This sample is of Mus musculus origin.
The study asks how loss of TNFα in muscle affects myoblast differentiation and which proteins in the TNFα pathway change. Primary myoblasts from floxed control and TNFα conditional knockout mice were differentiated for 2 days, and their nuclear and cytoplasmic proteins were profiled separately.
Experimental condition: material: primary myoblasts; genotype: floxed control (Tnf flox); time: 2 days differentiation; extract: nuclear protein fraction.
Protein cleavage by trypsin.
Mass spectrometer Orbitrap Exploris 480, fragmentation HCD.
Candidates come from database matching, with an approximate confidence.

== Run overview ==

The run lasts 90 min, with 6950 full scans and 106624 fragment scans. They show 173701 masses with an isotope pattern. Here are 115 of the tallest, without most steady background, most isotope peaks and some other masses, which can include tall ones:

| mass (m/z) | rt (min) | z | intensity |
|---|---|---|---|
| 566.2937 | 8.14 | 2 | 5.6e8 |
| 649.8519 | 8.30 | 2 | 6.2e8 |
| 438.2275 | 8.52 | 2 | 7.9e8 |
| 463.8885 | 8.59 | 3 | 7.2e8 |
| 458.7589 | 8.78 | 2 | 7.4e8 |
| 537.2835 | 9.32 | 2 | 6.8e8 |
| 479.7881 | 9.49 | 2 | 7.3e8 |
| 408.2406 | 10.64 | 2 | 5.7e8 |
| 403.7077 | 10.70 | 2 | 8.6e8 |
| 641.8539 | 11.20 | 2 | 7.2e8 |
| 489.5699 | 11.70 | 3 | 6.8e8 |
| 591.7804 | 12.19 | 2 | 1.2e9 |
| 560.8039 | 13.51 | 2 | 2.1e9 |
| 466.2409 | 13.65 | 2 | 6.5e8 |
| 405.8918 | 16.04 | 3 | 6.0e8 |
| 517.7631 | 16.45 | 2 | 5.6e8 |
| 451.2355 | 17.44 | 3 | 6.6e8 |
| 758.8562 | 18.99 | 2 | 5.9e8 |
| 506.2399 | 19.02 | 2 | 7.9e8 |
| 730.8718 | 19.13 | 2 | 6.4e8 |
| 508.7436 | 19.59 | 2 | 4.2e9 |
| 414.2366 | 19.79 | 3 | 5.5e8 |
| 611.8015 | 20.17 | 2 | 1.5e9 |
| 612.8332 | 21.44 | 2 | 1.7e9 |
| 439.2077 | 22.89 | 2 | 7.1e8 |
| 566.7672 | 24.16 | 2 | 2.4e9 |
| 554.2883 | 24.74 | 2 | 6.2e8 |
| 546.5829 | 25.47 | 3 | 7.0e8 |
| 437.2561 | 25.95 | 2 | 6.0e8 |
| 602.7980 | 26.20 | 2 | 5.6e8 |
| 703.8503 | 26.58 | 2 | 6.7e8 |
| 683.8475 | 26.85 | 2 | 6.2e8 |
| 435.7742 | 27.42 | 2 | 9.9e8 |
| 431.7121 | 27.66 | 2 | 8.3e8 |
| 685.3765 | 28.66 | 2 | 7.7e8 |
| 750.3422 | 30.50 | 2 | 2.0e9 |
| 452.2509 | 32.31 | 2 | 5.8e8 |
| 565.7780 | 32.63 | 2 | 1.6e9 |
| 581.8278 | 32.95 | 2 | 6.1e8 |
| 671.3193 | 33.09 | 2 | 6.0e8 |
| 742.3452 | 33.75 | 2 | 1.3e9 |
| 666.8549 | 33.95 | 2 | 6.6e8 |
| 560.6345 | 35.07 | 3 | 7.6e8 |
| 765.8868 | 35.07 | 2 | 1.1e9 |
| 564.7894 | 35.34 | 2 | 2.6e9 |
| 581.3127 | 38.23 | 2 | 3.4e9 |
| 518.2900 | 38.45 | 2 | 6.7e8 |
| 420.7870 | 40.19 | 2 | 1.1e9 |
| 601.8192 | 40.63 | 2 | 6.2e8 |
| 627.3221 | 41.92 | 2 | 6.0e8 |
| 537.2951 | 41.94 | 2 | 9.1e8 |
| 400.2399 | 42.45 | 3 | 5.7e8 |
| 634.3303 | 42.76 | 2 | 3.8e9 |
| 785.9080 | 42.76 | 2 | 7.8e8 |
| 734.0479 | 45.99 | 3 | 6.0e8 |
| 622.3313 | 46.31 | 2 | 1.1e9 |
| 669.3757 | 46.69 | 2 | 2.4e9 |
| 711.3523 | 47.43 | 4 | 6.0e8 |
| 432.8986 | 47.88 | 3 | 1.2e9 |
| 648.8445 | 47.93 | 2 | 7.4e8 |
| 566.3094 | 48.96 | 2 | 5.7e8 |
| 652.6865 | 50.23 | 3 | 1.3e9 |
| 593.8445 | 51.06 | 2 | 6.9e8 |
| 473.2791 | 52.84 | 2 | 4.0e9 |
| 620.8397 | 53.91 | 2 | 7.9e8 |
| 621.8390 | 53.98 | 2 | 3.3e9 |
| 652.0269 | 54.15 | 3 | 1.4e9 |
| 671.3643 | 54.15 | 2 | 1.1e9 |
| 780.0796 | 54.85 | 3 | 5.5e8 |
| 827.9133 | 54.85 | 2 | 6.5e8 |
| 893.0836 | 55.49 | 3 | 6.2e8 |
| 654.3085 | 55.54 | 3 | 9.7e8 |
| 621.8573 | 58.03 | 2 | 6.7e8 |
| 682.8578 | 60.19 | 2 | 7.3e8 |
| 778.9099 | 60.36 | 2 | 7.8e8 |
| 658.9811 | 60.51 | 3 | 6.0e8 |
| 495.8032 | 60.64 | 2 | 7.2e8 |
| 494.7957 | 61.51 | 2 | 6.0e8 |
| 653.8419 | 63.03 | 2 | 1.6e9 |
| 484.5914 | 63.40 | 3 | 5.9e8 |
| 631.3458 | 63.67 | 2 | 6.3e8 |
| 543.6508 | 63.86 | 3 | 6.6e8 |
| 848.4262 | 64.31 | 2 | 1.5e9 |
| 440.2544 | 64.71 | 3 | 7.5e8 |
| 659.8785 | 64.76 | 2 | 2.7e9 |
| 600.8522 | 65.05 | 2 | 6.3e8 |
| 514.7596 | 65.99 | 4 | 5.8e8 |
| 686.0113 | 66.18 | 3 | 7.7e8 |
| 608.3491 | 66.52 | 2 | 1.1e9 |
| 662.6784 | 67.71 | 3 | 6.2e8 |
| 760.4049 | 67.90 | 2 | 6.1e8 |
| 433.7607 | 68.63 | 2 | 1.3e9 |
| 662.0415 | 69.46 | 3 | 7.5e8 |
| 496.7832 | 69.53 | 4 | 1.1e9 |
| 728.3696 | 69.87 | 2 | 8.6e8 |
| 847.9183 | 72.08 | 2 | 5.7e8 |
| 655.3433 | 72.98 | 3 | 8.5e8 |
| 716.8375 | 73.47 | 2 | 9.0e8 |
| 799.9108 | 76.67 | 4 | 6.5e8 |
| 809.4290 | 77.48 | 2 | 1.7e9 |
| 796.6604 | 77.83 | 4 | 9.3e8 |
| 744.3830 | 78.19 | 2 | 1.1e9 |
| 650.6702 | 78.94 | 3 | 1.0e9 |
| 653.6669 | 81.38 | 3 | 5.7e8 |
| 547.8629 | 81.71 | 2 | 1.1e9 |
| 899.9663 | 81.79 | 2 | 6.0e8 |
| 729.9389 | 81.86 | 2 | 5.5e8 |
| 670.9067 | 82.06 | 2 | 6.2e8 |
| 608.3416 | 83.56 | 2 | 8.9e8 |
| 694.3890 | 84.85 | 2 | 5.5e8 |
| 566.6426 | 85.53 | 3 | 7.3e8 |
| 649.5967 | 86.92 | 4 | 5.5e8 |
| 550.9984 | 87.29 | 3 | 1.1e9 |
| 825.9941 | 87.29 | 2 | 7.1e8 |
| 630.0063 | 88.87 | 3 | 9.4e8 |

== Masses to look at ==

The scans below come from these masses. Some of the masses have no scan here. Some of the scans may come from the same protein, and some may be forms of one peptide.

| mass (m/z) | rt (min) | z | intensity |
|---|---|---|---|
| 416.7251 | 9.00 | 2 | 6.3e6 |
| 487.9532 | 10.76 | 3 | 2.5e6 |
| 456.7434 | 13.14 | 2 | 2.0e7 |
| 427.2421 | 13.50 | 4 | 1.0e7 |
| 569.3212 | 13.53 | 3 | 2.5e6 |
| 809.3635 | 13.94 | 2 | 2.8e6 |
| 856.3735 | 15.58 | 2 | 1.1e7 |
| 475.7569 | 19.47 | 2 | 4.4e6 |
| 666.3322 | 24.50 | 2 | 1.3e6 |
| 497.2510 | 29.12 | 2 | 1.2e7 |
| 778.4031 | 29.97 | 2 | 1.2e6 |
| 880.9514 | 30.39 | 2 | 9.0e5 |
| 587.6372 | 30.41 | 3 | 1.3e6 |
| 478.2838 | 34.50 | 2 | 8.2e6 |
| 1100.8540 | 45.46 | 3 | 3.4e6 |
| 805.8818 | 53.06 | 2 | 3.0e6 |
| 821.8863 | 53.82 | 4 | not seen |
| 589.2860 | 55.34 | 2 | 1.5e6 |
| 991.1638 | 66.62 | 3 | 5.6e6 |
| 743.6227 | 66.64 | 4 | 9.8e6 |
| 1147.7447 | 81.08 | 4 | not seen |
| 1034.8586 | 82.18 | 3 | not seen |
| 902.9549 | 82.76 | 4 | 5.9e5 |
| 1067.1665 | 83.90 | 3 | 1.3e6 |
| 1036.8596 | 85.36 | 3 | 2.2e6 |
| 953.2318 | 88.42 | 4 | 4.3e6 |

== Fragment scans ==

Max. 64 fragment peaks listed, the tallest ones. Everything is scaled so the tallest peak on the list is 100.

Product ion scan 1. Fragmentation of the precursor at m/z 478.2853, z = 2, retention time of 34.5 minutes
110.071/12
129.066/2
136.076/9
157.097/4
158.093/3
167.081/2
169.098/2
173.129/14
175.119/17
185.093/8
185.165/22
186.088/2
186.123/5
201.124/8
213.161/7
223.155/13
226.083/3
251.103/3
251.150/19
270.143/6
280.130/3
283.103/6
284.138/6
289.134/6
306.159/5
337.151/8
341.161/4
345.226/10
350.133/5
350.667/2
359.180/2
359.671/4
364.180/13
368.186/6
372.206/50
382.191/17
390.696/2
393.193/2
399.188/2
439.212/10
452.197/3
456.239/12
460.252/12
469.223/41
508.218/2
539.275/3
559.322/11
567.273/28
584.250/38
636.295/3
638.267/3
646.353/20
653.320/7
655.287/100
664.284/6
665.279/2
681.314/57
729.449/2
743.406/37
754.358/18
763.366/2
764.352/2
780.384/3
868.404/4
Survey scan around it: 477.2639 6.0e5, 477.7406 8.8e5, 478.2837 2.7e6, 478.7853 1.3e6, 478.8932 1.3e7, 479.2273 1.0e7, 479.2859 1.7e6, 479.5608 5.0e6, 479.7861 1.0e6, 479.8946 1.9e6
Candidates:
- LVPSVN[Deamidated]GIR, 99%
Fragment ions: 158.093 y1-NH3, 175.119 y1, 185.165 a2, 213.161 b2, 345.226 y3, 372.206 y7(2+), 399.188 int(PSVN[Deamidated]), 460.252 y4, 559.322 y5, 646.353 y6, 743.406 y7

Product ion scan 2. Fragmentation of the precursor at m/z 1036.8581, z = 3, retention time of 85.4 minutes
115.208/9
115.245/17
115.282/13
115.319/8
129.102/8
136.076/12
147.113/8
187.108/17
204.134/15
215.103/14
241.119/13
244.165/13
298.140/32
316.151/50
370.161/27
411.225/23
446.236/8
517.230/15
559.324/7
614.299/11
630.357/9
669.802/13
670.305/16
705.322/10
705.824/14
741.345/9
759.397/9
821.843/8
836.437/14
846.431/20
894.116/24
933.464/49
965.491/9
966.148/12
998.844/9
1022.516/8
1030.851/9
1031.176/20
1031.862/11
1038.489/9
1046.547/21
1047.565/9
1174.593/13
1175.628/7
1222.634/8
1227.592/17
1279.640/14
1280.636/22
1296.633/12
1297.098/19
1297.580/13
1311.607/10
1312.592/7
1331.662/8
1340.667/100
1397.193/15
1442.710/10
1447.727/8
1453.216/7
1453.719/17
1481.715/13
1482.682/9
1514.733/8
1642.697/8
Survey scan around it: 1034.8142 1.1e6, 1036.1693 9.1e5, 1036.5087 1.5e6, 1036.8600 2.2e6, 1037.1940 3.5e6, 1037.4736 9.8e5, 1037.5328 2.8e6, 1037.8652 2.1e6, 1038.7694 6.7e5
Candidates:
- DVTLPLEAERPLVTDMTPSLETEMTLGK plus a sodium ion in place of a proton (+21.982 Da), site not determined, 40%
- none of these, 60%
Fragment ions: 129.102 y1-H2O, 147.113 y1, 187.108 a2, 204.134 y2, 215.103 b2, 298.140 b3-H2O, 316.151 b3, 411.225 b4-H2O, 614.299 y11(2+), 965.491 y26(3+), 1030.851 p-H2O(3+), 1031.176 p-NH3(3+), 1227.592 y11, 1280.636 b23(2+), 1311.607 y12-NH3, 1331.662 y24-H2O(2+), 1340.667 y24(2+), 1397.193 y25(2+), 1447.727 y26(2+), 1453.216 b26(2+), 1453.719 b26(2+)+i, 1481.715 b27(2+)

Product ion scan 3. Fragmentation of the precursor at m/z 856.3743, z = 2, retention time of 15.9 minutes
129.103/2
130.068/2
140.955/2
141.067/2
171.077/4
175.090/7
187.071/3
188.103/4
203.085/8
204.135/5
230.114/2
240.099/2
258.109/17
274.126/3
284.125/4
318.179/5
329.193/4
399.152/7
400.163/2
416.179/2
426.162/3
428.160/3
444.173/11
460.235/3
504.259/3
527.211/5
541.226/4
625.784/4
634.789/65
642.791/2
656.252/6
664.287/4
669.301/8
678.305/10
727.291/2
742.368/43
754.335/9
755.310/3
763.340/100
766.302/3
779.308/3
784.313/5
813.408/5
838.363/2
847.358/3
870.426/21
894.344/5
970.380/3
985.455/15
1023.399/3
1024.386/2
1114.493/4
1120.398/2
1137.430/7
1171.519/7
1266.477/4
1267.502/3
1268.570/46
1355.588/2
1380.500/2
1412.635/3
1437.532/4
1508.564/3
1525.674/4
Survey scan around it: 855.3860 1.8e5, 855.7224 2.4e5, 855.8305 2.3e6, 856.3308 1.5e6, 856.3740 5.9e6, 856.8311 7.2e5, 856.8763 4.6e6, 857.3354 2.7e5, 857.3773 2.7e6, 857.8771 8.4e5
Candidates: none found

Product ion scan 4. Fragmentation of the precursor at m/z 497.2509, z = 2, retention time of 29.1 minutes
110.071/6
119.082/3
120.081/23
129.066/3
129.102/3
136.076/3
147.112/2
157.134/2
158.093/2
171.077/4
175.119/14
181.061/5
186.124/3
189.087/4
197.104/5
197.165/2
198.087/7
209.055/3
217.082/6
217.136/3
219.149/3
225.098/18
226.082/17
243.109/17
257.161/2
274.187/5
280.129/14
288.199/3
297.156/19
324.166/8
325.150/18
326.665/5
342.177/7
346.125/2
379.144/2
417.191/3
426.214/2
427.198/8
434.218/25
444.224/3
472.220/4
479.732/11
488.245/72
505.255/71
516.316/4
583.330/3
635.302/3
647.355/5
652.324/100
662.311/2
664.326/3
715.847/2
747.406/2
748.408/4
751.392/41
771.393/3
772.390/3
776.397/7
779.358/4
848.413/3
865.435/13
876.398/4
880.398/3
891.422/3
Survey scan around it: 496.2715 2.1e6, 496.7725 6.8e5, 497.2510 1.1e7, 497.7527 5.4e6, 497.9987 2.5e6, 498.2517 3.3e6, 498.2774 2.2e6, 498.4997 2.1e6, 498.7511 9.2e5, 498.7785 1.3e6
Candidates:
- QNVFAC[Carbamidomethyl]VR, 99%
Fragment ions: 120.081 imm. F, 158.093 y1-NH3, 175.119 y1, 225.098 b2-H2O, 226.082 b2-NH3, 243.109 b2, 257.161 y2-NH3, 274.187 y2, 324.166 b3-H2O, 325.150 b3-NH3, 326.665 y5(2+), 342.177 b3, 379.144 int(FAC[Carbamidomethyl]), 417.191 y3-NH3, 434.218 y3, 472.220 b4-NH3, 488.245 p-H2O(2+), 505.255 y4, 635.302 y5-NH3, 652.324 y5, 751.392 y6, 848.413 y7-NH3, 865.435 y7

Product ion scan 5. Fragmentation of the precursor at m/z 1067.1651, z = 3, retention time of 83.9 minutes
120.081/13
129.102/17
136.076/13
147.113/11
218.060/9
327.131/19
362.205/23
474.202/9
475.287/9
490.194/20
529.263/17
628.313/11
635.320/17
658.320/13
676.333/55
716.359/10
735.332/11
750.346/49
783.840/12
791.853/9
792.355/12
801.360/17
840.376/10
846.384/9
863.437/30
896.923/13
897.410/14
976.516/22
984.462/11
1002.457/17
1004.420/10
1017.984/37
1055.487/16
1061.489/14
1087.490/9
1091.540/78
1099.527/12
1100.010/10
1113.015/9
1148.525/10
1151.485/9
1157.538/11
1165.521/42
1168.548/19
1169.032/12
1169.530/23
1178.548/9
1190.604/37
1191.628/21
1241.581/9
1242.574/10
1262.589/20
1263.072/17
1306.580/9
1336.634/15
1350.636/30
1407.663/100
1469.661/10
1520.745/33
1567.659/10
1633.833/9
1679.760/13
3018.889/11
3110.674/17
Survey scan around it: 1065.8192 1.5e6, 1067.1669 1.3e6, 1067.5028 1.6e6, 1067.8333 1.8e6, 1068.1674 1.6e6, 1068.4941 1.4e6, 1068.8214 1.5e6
Candidates:
- GKDVEFPNDYPSGC[Carbamidomethyl]LLGC[Carbamidomethyl]VDLIDC[Carbamidomethyl]LSQK, 99%
Fragment ions: 120.081 imm. F, 129.102 y1-H2O, 136.076 imm. Y, 147.113 y1, 218.060 int(GC[Carbamidomethyl]), 327.131 int(PND), 362.205 y3, 474.202 int(FPND), 475.287 y4, 490.194 int(PNDY), 529.263 b5, 628.313 int(PSGC[Carbamidomethyl]LL), 635.320 y5, 658.320 b6-H2O, 676.333 b6, 750.346 y6, 783.840 b14(2+), 840.376 b15(2+), 863.437 y7, 896.923 b16(2+), 976.516 y8, 1002.457 b9, 1017.984 y18(2+), 1061.489 p-NH3(3+), 1091.540 y9, 1099.527 y19(2+), 1148.525 y20-NH3(2+), 1165.521 b10, 1169.032 b21(2+), 1169.530 b21(2+)+i, 1190.604 y10, 1262.589 b11, 1350.636 y11, 1407.663 y12, 1520.745 y13, 1633.833 y14, 1679.760 b15

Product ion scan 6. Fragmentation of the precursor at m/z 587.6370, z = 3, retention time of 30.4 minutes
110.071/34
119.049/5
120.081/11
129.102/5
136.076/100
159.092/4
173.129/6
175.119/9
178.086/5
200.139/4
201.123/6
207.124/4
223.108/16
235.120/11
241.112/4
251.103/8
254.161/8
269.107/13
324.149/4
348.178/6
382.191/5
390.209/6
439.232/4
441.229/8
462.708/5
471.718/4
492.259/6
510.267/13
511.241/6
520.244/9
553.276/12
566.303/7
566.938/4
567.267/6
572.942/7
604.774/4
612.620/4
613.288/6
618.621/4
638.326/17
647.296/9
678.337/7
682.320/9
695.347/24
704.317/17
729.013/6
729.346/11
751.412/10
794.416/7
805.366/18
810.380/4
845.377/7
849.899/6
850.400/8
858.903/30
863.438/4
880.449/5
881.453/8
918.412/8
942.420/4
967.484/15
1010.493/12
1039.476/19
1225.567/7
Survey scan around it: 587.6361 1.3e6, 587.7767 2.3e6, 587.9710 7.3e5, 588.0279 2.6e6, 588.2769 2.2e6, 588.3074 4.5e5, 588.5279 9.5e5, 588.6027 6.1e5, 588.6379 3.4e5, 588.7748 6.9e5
Candidates:
- RPSPQEVSELQATYR, 99%
Fragment ions: 136.076 imm. Y, 175.119 y1, 254.161 b2, 348.178 b6(2+), 439.232 y3, 441.229 b8(2+), 492.259 y4-H2O, 510.267 y4, 566.303 b5, 638.326 y5, 695.347 b6, 751.412 y6, 794.416 b7, 863.438 b8-H2O, 880.449 y7, 881.453 b8, 967.484 y8, 1010.493 b9
Likely co-fragmented peptide: YSIMHPGTHVWPHTGPTNC[Carbamidomethyl]R/4 at m/z 587.78, with 251.103 b2, 647.296 y5, 704.317 y6, 805.366 y7, 942.420 y8, 1039.476 y9

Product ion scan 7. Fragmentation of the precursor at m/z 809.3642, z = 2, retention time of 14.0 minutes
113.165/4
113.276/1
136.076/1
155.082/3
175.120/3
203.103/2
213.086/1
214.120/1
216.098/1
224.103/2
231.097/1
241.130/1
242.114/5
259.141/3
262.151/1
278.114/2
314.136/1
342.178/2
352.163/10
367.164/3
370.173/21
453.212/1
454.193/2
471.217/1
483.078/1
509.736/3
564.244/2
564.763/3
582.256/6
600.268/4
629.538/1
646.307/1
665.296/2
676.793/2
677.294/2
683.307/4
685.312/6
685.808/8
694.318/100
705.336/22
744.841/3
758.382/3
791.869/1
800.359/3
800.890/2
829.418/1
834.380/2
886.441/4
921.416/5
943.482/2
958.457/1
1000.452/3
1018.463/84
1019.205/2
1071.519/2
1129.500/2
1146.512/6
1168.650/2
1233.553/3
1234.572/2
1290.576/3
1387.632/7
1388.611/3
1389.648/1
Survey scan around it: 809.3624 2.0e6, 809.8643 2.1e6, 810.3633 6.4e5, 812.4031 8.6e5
Candidates:
- ETPGSQPSEPCSGVSR, 99%
Fragment ions: 155.082 int(PG), 175.120 y1, 203.103 a2, 213.086 b2-H2O, 216.098 int(SQ), 224.103 int(PGS-H2O), 231.097 b2, 242.114 int(PGS), 262.151 y2, 314.136 int(PSE), 367.164 b4-H2O, 370.173 int(PGSQ), 454.193 b5-H2O, 509.736 y10(2+), 564.763 y11-H2O(2+), 582.256 b6-H2O, 600.268 b6, 685.312 y14-H2O(2+), 685.808 y14-NH3(2+), 694.318 y14(2+), 705.336 y7, 744.841 y15(2+), 800.359 p-H2O(2+), 834.380 y8, 921.416 y9, 1000.452 y10-H2O, 1018.463 y10, 1129.500 y11-NH3, 1146.512 y11, 1233.553 y12, 1290.576 y13, 1387.632 y14

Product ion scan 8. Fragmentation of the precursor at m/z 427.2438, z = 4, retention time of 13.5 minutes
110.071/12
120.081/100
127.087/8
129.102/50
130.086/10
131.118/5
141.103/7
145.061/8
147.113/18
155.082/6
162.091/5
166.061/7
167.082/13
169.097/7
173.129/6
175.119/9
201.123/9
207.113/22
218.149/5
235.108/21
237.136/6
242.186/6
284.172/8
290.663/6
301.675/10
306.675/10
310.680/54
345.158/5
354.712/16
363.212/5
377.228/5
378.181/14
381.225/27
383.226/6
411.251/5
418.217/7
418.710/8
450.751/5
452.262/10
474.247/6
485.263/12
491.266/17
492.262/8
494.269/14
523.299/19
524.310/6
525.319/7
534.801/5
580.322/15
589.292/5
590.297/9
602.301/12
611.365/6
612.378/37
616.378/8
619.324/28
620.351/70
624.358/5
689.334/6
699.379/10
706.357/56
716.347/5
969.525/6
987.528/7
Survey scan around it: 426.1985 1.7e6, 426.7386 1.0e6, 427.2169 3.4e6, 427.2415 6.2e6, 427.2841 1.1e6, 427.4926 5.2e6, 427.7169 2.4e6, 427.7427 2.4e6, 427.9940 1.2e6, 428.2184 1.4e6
Candidates:
- KKPMSLASGSVPAAPHK, 99%
Fragment ions: 110.071 imm. H, 129.102 b2(2+), 130.086 y1-NH3, 147.113 y1, 284.172 y2, 310.680 y6(2+), 363.212 y3-H2O, 381.225 y3, 450.751 b9(2+), 452.262 y4, 474.247 int(PAAPH), 485.263 b10-H2O(2+), 494.269 b10(2+), 523.299 y5, 534.801 b11-H2O(2+), 620.351 y6, 969.525 b10-H2O, 987.528 b10

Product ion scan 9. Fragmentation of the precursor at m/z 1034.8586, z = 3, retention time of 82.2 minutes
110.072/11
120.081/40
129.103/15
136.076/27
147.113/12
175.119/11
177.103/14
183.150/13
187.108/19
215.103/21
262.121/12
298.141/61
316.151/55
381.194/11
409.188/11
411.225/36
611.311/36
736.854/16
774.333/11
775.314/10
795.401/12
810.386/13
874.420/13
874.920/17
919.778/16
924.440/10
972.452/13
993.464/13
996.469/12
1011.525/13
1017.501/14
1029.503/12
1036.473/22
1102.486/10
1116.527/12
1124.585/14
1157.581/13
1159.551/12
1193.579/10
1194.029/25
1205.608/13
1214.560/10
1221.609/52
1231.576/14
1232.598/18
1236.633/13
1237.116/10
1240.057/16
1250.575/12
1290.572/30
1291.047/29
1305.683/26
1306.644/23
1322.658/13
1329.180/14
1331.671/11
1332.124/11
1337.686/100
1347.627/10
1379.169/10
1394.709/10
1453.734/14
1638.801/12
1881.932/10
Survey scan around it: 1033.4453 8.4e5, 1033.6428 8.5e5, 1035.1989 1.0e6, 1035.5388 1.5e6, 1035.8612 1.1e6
Candidates:
- DVTLPLEAERPLVTDMTPSLETEM[Oxidation]TLGK, 90%
Fragment ions: 129.103 y1-H2O, 147.113 y1, 187.108 a2, 215.103 b2, 298.141 b3-H2O, 316.151 b3, 411.225 b4-H2O, 611.311 y11(2+), 795.401 y7, 924.440 y8, 1124.585 b10, 1159.551 y21-NH3(2+), 1221.609 y11, 1232.598 y22(2+), 1305.683 y24-CH4SO(2+), 1322.658 y12, 1329.180 y24-NH3(2+), 1337.686 y24(2+), 1881.932 b17

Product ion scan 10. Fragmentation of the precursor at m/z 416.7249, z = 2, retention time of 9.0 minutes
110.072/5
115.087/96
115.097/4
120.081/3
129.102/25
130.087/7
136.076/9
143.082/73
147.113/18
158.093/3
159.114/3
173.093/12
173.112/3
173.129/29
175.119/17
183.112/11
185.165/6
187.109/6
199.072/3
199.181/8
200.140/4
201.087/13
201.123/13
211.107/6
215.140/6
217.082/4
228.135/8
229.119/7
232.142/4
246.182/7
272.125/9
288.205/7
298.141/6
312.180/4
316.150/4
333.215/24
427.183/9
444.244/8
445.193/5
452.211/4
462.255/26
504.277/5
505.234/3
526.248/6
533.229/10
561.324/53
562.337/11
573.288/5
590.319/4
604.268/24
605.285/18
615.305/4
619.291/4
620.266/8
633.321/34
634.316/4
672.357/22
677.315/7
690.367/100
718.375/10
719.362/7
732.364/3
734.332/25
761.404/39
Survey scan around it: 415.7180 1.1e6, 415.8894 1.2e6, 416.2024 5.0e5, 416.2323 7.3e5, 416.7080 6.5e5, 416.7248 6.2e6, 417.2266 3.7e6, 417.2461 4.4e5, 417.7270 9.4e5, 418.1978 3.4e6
Candidates:
- AAEVESVK, 99%
Fragment ions: 115.087 a2, 129.102 y1-H2O, 130.087 y1-NH3, 143.082 b2, 147.113 y1, 159.114 int(SV-CO), 173.093 int(AE-CO), 187.109 int(SV), 199.072 int(ES-H2O), 201.087 int(AE), 201.123 int(EV-CO), 211.107 int(EV-H2O), 217.082 int(ES), 229.119 int(EV), 246.182 y2, 272.125 b3, 298.141 int(VES-H2O), 316.150 int(VES), 333.215 y3, 444.244 y4-H2O, 445.193 int(EVES), 462.255 y4, 561.324 y5, 672.357 y6-H2O, 690.367 y6, 761.404 y7

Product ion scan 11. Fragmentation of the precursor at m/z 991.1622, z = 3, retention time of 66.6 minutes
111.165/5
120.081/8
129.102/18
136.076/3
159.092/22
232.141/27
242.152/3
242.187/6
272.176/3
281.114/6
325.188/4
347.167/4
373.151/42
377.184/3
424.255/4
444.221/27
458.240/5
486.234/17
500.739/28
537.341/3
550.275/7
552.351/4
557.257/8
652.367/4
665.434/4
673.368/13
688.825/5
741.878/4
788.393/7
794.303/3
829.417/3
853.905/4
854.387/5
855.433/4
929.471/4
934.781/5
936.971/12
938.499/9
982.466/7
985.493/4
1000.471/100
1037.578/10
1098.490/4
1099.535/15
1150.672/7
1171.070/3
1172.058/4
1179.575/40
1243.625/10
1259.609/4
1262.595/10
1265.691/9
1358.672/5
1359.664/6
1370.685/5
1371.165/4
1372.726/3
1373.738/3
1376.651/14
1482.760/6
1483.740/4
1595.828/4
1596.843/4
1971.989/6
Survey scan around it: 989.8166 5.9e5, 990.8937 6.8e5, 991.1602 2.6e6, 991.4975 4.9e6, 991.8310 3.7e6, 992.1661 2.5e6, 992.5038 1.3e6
Candidates:
- GEWIKPGAVVIDC[Carbamidomethyl]GINYVPDDTKPN[Deamidated]GR, 99%
Fragment ions: 136.076 imm. Y, 159.092 imm. W, 232.141 y2, 242.187 int(IK), 325.188 int(PGAV), 347.167 y3, 373.151 b3, 377.184 int(NYV), 424.255 int(PGAVV), 444.221 y4, 458.240 a4, 486.234 b4, 500.739 y9(2+), 537.341 int(PGAVVI), 550.275 y10(2+), 557.257 int(PDDTK), 673.368 y6, 688.825 y12(2+), 741.878 b14(2+), 788.393 y7, 853.905 y15(2+), 855.433 b16(2+), 936.971 b17(2+), 938.499 b9, 982.466 y9-H2O, 985.493 p-NH3(3+), 1000.471 y9, 1037.578 b10, 1099.535 y10, 1150.672 b11, 1171.070 y22-NH3(2+), 1179.575 y22(2+), 1243.625 y23(2+), 1262.595 y11, 1265.691 b12, 1370.685 b25(2+), 1376.651 y12, 1482.760 b14, 1595.828 b15, 1596.843 b15+i, 1971.989 b18

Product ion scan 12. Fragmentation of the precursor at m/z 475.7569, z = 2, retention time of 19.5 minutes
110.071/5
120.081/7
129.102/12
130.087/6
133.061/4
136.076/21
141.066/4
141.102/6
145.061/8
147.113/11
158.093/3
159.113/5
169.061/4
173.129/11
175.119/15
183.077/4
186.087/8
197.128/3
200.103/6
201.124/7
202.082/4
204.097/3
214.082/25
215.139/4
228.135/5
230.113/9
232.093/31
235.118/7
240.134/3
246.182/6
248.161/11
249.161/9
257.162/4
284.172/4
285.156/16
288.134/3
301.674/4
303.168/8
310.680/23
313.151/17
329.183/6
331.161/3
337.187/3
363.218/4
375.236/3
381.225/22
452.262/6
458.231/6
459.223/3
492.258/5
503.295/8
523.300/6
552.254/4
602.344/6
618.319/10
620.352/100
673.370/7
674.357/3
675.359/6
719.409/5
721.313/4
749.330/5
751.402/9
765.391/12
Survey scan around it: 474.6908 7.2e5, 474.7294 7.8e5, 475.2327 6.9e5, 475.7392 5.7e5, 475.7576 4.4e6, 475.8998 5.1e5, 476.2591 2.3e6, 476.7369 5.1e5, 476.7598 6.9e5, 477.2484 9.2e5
Against scan 8, the neutral mass is about 755.45 Da lighter. Recurring here: that scan's y1, y2, y3, y4, y5, y6 and y6(2+).
Candidates:
- SGSVPAAPHK, 99%
Fragment ions: 110.071 imm. H, 129.102 y1-H2O, 130.087 y1-NH3, 145.061 b2, 147.113 y1, 197.128 int(VP), 204.097 a3, 214.082 b3-H2O, 232.093 b3, 235.118 int(PH), 240.134 int(PAA), 284.172 y2, 303.168 a4, 310.680 y6(2+), 313.151 b4-H2O, 331.161 b4, 337.187 int(PAAP), 363.218 y3-H2O, 381.225 y3, 452.262 y4, 523.300 y5, 620.352 y6

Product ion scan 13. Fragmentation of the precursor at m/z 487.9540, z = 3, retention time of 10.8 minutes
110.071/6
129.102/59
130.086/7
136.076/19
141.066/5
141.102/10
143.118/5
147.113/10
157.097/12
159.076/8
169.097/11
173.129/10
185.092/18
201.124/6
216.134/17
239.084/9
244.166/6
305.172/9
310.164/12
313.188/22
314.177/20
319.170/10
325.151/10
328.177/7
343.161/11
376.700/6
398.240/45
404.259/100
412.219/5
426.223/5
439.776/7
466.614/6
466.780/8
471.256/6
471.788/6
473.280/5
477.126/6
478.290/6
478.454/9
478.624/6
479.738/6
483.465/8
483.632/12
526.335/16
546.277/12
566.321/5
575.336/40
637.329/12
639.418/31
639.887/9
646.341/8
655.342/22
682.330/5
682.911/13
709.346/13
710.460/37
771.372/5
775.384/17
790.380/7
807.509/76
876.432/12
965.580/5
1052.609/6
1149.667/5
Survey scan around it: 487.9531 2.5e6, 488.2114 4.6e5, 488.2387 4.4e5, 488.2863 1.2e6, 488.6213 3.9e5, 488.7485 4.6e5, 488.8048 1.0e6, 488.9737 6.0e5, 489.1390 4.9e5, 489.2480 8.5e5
Candidates:
- PSKPSSAPALKPGPK, 99%
Fragment ions: 129.102 y1-H2O, 130.086 y1-NH3, 141.066 int(SA-H2O), 141.102 int(AP-CO), 147.113 y1, 157.097 b3(2+), 159.076 int(SA), 169.097 int(AP), 185.092 b2, 216.134 int(SK), 244.166 y2, 313.188 b3, 319.170 b7-H2O(2+), 328.177 b7(2+), 343.161 int(PSSA), 376.700 b8(2+), 398.240 y4, 404.259 y8(2+), 412.219 b9(2+), 439.776 y9(2+), 526.335 y5, 575.336 y12(2+), 637.329 b7-H2O, 639.418 y6, 655.342 b7, 710.460 y7, 807.509 y8, 965.580 y10, 1052.609 y11, 1149.667 y12

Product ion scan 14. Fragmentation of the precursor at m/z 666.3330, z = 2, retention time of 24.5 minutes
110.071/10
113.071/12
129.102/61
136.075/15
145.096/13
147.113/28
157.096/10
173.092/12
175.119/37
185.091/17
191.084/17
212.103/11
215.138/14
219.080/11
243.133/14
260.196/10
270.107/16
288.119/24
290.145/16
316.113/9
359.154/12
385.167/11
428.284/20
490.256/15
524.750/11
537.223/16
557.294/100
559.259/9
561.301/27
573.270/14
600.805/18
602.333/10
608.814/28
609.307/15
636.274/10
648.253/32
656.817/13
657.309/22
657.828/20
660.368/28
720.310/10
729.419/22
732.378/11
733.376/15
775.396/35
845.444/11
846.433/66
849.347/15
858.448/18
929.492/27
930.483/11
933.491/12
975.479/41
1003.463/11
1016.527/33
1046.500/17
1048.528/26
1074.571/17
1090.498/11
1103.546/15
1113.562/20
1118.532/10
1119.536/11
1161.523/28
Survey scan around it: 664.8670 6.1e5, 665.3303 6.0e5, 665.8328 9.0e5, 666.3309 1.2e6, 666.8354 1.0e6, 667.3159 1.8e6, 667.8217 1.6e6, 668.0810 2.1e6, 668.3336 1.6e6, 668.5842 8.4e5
Candidates:
- MSPSAETEAPLAK, 99%
Fragment ions: 129.102 y1-H2O, 147.113 y1, 191.084 a2, 219.080 b2, 270.107 int(SAE-H2O), 288.119 int(SAE), 428.284 y4, 557.294 y11(2+), 600.805 y12(2+), 657.828 p-NH3(2+), 729.419 y7, 858.448 y8, 929.492 y9, 1016.527 y10, 1113.562 y11

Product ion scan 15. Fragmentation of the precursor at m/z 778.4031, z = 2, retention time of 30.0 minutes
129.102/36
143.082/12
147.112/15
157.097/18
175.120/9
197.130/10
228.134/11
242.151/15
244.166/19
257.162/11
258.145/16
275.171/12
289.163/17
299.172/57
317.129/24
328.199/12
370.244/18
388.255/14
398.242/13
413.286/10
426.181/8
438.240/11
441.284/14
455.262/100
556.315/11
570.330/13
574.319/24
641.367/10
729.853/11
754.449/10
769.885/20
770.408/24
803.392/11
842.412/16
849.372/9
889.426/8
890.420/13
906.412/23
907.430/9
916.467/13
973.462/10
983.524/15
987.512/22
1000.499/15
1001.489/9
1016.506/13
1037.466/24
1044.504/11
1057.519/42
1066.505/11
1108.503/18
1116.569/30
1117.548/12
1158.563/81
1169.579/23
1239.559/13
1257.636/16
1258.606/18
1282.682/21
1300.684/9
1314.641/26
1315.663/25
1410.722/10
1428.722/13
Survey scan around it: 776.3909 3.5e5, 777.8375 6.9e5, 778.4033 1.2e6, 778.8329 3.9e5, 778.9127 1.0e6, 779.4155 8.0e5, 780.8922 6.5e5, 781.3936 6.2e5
Candidates:
- AAVGVTGN[Deamidated]DITTPPNK, 90%
Fragment ions: 129.102 y1-H2O, 143.082 b2, 147.112 y1, 228.134 int(AVG), 242.151 b3, 258.145 int(GVT), 299.172 b4, 370.244 a5, 398.242 b5, 438.240 y4-NH3, 455.262 y4, 556.315 b7, 769.885 p-NH3(2+), 1000.499 b11, 1057.519 y10, 1158.563 y11, 1257.636 y12

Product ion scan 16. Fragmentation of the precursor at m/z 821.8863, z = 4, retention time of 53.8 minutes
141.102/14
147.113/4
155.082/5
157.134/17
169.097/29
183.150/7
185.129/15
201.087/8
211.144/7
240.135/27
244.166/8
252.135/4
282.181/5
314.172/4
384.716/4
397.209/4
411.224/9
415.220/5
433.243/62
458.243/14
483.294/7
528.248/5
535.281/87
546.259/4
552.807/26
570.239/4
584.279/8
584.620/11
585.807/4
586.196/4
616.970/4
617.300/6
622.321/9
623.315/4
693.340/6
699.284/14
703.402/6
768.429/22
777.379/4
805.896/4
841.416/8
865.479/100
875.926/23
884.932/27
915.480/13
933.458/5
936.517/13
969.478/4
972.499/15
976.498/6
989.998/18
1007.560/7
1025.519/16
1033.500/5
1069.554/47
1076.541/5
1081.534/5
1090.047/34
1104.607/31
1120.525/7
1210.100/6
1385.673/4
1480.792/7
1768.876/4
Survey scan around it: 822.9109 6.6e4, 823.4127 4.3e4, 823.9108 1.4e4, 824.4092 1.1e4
Candidates:
- ALETMAEQTTDVVHSPSTDTTPGPDTEAALAK, 90%
Fragment ions: 147.113 y1, 157.134 a2, 185.129 b2, 252.135 int(PGP), 314.172 b3, 397.209 b4-H2O, 415.220 b4, 458.243 y9(2+), 528.248 b5-H2O, 535.281 y11(2+), 546.259 b5, 585.807 y12(2+), 617.300 b6, 703.402 y7, 915.480 y9, 972.499 y10, 1069.554 y11

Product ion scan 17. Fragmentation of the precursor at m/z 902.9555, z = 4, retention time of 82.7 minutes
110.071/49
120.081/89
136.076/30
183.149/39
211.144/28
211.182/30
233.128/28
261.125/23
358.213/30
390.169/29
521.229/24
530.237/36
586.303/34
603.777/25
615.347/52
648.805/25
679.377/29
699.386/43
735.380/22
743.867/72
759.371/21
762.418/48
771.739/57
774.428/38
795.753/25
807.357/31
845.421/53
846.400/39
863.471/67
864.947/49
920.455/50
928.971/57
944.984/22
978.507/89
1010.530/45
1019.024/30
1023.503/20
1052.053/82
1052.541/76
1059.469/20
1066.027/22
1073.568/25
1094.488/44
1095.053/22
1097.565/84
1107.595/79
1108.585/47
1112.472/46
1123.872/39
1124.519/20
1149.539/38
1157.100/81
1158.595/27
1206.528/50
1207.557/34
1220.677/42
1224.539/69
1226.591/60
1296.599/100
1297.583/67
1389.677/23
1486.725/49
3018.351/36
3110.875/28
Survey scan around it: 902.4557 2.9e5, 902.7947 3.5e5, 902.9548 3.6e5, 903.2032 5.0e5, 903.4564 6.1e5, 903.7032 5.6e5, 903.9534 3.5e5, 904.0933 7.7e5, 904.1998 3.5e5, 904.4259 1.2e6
Candidates:
- SDLFFHDYSIAPLFVQENYLHVKPVAAGGDMK, 90%
Fragment ions: 110.071 imm. H, 120.081 imm. F, 136.076 imm. Y, 261.125 y2-NH3, 358.213 int(PLF), 648.805 b11(2+), 771.739 y21(3+), 845.421 y9, 846.400 b21(3+), 864.947 y16(2+), 920.455 y17-NH3(2+), 928.971 y17(2+), 978.507 y18(2+), 1052.053 y19(2+), 1108.585 y20(2+), 1112.472 b9, 1157.100 y21(2+), 1207.557 b10-H2O, 1296.599 b11

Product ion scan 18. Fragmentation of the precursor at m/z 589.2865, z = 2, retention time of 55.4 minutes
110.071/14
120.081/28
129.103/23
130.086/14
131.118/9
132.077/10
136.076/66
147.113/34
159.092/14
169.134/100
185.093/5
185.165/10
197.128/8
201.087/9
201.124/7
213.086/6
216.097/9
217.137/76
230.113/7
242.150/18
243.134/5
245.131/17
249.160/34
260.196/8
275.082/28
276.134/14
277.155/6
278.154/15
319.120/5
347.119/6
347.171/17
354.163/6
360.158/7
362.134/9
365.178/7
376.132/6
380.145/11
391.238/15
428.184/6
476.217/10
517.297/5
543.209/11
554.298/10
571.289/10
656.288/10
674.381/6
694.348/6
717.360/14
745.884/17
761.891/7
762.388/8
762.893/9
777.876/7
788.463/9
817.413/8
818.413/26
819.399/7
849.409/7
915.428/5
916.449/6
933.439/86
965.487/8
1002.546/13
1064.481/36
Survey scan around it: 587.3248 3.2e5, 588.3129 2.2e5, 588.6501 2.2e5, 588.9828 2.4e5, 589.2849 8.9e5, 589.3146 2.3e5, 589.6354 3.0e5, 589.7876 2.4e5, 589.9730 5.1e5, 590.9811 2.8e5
Candidates:
- LMDTYYLMK, 99%
Fragment ions: 129.103 y1-H2O, 130.086 y1-NH3, 136.076 imm. Y, 147.113 y1, 217.137 a2, 245.131 b2, 249.160 int(YL-CO), 277.155 int(YL), 278.154 y2, 360.158 b3, 362.134 int(DTY-H2O), 380.145 int(DTY), 391.238 y3, 428.184 int(TYY), 543.209 int(DTYY), 554.298 y4, 717.360 y5, 818.413 y6, 915.428 y7-H2O, 933.439 y7, 1064.481 y8

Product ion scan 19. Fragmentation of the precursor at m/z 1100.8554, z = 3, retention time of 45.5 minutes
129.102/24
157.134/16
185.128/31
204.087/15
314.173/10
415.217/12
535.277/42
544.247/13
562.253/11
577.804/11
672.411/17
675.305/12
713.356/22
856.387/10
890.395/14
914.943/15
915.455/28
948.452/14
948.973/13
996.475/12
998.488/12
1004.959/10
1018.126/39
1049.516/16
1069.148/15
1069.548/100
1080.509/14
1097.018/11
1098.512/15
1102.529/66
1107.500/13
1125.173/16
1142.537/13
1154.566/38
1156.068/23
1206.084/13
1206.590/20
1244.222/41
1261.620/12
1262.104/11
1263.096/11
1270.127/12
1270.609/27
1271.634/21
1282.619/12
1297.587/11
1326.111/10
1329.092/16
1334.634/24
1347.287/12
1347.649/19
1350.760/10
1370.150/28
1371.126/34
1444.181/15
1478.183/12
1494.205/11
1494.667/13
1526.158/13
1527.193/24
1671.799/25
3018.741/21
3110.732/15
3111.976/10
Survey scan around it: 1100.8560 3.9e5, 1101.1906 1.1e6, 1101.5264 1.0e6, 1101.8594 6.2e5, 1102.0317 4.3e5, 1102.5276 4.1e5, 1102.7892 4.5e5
Compared with scan 16, this peptide measures about 16.03 Da heavier. The peaks in common include scan 16's b2, b3, b4, y11 and y11(2+).
Candidates:
- ALETM[Oxidation]AEQTTDVVHSPSTDTTPGPDTEAALAK, 90%
Fragment ions: 129.102 y1-H2O, 157.134 a2, 185.128 b2, 314.173 b3, 415.217 b4, 535.277 y11(2+), 544.247 b5-H2O, 562.253 b5, 890.395 b8, 948.452 y19(2+), 1069.548 y11, 1107.500 b21-H2O(2+), 1206.084 y24(2+), 1206.590 y24(2+)+i, 1261.620 y25-NH3(2+), 1270.127 y25(2+), 1271.634 y13, 1326.111 y26-NH3(2+), 1334.634 y26(2+), 1370.150 y27(2+), 1494.205 y29(2+), 1671.799 y17

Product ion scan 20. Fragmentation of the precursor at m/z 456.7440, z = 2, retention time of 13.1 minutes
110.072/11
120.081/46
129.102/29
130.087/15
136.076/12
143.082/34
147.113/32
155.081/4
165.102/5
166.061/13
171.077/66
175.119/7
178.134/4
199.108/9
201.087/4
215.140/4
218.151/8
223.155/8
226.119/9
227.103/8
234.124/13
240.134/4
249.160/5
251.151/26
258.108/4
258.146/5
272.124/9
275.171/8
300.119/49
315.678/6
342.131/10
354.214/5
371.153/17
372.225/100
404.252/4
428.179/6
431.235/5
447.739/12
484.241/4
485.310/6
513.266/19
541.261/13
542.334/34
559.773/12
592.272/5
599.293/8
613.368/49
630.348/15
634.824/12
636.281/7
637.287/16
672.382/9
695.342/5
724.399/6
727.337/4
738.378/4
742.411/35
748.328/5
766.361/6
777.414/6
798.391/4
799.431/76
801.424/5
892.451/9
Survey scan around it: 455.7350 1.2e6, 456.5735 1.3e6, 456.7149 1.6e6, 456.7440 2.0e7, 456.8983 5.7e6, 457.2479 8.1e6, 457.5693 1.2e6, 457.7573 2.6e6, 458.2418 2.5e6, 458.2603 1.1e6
Candidates:
- PGTDGIPGAK, 99%
Fragment ions: 129.102 y1-H2O, 130.087 y1-NH3, 147.113 y1, 155.081 b2, 218.151 y2, 226.119 int(PGA), 258.146 y3-NH3, 275.171 y3, 354.214 y4-H2O, 371.153 b4, 372.225 y4, 428.179 b5, 447.739 p-H2O(2+), 485.310 y5, 513.266 a6, 541.261 b6, 542.334 y6, 695.342 b8, 738.378 a9, 766.361 b9, 798.391 y9-NH3

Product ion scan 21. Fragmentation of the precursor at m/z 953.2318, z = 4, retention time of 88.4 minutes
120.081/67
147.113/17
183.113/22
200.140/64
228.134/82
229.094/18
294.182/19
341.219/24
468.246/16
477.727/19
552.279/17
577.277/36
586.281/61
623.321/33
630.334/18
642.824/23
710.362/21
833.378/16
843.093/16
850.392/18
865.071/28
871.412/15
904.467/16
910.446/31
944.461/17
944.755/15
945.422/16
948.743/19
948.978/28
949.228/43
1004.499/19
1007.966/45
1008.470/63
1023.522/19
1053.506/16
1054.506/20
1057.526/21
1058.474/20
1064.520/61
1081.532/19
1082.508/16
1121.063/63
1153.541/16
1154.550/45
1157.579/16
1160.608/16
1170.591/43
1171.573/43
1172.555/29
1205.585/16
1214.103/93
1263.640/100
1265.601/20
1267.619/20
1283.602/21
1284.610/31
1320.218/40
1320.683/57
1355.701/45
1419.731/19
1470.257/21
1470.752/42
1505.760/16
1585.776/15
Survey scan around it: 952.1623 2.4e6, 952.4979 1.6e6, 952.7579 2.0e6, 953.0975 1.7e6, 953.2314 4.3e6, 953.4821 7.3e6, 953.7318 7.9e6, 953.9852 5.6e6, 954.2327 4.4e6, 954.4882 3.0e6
Candidates:
- QVINNAC[Carbamidomethyl]ATQAIVSVLLNC[Carbamidomethyl]THQDVHLGETLSEFK, 99%
Fragment ions: 120.081 imm. F, 147.113 y1, 200.140 a2, 228.134 b2, 229.094 int(NN), 294.182 y2, 341.219 b3, 552.279 b5-NH3, 623.321 b6-NH3, 630.334 y11(2+), 871.412 b8, 910.446 y8, 948.743 p-H2O(4+), 948.978 p-NH3(4+), 949.228 p-NH3(4+)+i, 1007.966 y17(2+), 1008.470 y17(2+)+i, 1057.526 y28(3+), 1064.520 y18(2+), 1082.508 b10-H2O, 1121.063 y19(2+), 1153.541 b11-H2O, 1160.608 y10, 1170.591 y20(2+), 1171.573 b11, 1205.585 y21-NH3(2+), 1214.103 y21(2+), 1263.640 y22(2+), 1267.619 b12-NH3, 1355.701 y24(2+), 1419.731 y25(2+), 1470.257 y26(2+), 1470.752 b14, 1505.760 y27(2+), 1585.776 y28(2+)

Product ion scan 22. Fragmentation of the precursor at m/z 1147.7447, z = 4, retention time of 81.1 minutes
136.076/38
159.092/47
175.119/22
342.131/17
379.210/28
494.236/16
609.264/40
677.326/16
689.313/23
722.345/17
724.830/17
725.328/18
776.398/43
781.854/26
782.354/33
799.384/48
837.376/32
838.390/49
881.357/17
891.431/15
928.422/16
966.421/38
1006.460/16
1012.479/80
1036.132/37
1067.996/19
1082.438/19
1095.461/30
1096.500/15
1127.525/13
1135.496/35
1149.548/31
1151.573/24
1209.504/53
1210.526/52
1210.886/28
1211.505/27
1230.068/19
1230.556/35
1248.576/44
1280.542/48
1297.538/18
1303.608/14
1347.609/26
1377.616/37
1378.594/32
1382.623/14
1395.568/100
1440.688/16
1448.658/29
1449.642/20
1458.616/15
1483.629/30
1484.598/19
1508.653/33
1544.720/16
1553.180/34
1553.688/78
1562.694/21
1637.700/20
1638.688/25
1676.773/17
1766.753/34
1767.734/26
Candidates:
- VDYPDYQSSQNWPEDASFC[Carbamidomethyl]FQPQQVLDTDQAEPFNEHR, 90%
Fragment ions: 136.076 imm. Y, 159.092 imm. W, 175.119 y1, 342.131 int(PED), 782.354 y6-NH3, 799.384 y6, 881.357 b7, 928.422 y7, 1012.479 y17(2+), 1067.996 y18-NH3(2+), 1127.525 y9, 1230.068 y20(2+), 1297.538 b11, 1303.608 y21(2+), 1382.623 y23(2+), 1458.616 y12, 1483.629 b12, 1553.180 y26(2+), 1553.688 y13-H2O, 1637.700 y27-NH3(2+)
Likely co-fragmented peptide: KADYQAVDDEIEANIEEIDANEEDIDDGFR/3 at m/z 1147.84, with 379.210 y3, 494.236 y4, 609.264 y5, 677.326 b6, 722.345 y6, 776.398 b7, 837.376 y7, 966.421 y8, 1095.461 y9, 1135.496 b10, 1209.504 y10, 1248.576 b11, 1280.542 y11, 1377.616 b12, 1395.568 y12, 1448.658 b13, 1508.653 y13, 1562.694 b14

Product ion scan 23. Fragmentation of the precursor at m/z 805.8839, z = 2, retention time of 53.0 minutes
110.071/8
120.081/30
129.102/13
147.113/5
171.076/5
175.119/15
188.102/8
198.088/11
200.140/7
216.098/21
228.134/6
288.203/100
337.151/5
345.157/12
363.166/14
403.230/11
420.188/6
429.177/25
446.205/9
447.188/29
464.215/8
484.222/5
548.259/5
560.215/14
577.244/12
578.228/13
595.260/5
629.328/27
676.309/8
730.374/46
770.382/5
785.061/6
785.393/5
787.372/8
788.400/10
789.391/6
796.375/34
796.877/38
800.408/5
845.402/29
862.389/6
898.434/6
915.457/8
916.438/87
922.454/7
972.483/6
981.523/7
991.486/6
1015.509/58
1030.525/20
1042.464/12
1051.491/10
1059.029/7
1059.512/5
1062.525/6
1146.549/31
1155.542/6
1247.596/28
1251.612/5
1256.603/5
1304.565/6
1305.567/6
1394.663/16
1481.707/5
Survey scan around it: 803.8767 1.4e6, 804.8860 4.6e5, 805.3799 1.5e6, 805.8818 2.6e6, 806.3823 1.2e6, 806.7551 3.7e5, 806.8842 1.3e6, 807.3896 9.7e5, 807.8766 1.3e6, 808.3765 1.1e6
Candidates:
- EPQTLDSQIQETSI plus a sodium ion in place of a proton (+21.982 Da), site not determined, 40%
- none of these, 60%
Fragment ions: 337.151 b3-H2O, 796.877 p-H2O(2+), 1042.464 y9, 1155.542 y10, 1256.603 y11, 1481.707 y13

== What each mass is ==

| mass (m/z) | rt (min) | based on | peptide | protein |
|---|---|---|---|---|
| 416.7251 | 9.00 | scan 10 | AAEVESVK | Map4 |
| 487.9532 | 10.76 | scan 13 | PSKPSSAPALKPGPK | Map4 |
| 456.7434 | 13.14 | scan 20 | PGTDGIPGAK | Col2a1 |
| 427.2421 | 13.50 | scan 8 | KKPMSLASGSVPAAPHK | Map4 |
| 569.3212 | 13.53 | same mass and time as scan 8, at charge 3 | KKPMSLASGSVPAAPHK | Map4 |
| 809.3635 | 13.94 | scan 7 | ETPGSQPSEPCSGVSR | Map4 |
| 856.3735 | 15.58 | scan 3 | unknown | - |
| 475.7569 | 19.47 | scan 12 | SGSVPAAPHK | Map4 |
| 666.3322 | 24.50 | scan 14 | MSPSAETEAPLAK | Map4 |
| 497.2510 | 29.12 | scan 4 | QNVFAC[Carbamidomethyl]VR | Mthfd1 |
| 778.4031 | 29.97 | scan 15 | AAVGVTGN[Deamidated]DITTPPNK | Map4 |
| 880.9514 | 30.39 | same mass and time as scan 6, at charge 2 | RPSPQEVSELQATYR | Trip4 |
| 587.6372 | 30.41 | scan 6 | RPSPQEVSELQATYR | Trip4 |
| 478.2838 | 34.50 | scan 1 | LVPSVN[Deamidated]GIR | Mthfd1 |
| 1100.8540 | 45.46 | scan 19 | ALETM[Oxidation]AEQTTDVVHSPSTDTTPGPDTEAALAK | Map4 |
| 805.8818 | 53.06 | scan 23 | EPQTLDSQIQETSI and a sodium ion in place of a proton (+21.982 Da), position not fixed by the fragments (only a guess) | Map4, if the peptide is right |
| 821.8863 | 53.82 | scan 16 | ALETMAEQTTDVVHSPSTDTTPGPDTEAALAK | Map4 |
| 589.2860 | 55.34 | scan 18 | LMDTYYLMK | Rfc1 |
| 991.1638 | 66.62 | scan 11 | GEWIKPGAVVIDC[Carbamidomethyl]GINYVPDDTKPN[Deamidated]GR | Mthfd1 |
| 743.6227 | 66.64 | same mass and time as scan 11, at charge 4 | GEWIKPGAVVIDC[Carbamidomethyl]GINYVPDDTKPN[Deamidated]GR | Mthfd1 |
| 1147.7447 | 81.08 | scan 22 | VDYPDYQSSQNWPEDASFC[Carbamidomethyl]FQPQQVLDTDQAEPFNEHR | Map4 |
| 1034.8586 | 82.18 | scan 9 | DVTLPLEAERPLVTDMTPSLETEM[Oxidation]TLGK | Map4 |
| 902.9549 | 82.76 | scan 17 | SDLFFHDYSIAPLFVQENYLHVKPVAAGGDMK | Rfc1 |
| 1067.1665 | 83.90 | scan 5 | GKDVEFPNDYPSGC[Carbamidomethyl]LLGC[Carbamidomethyl]VDLIDC[Carbamidomethyl]LSQK | Trip4 |
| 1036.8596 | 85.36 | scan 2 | DVTLPLEAERPLVTDMTPSLETEMTLGK with a sodium ion in place of a proton (+21.982 Da); the site is not settled (only a guess) | Map4, if the peptide is right |
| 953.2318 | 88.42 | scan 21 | QVINNAC[Carbamidomethyl]ATQAIVSVLLNC[Carbamidomethyl]THQDVHLGETLSEFK | Uchl5 |

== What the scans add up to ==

- Scans 1, 4 and 11: 3 peptides of C-1-tetrahydrofolate synthase, cytoplasmic (Mthfd1, Q922D8). These scans cover residues 224-250, 403-410 and 479-487 of its 935 residues.
- Scans 5 and 6: 2 peptides of Activating signal cointegrator 1 (Trip4, Q9QXN3). These scans cover residues 475-489 and 493-520 of its 581 residues.
- Scans 7, 8, 9, 10, 12, 13, 14, 15, 16, 19 and 22: 10 peptides of Microtubule-associated protein 4 (Map4, P27546). These scans cover residues 108-145, 226-233, 240-271, 431-458, 516-528, 626-641, 647-662, 709-725 and 761-775 of its 1125 residues. Scans 2 and 23 may belong here too.
- Scans 17 and 18: 2 peptides of Replication factor C subunit 1 (Rfc1, P35601). These scans cover residues 855-886 and 1008-1016 of its 1131 residues.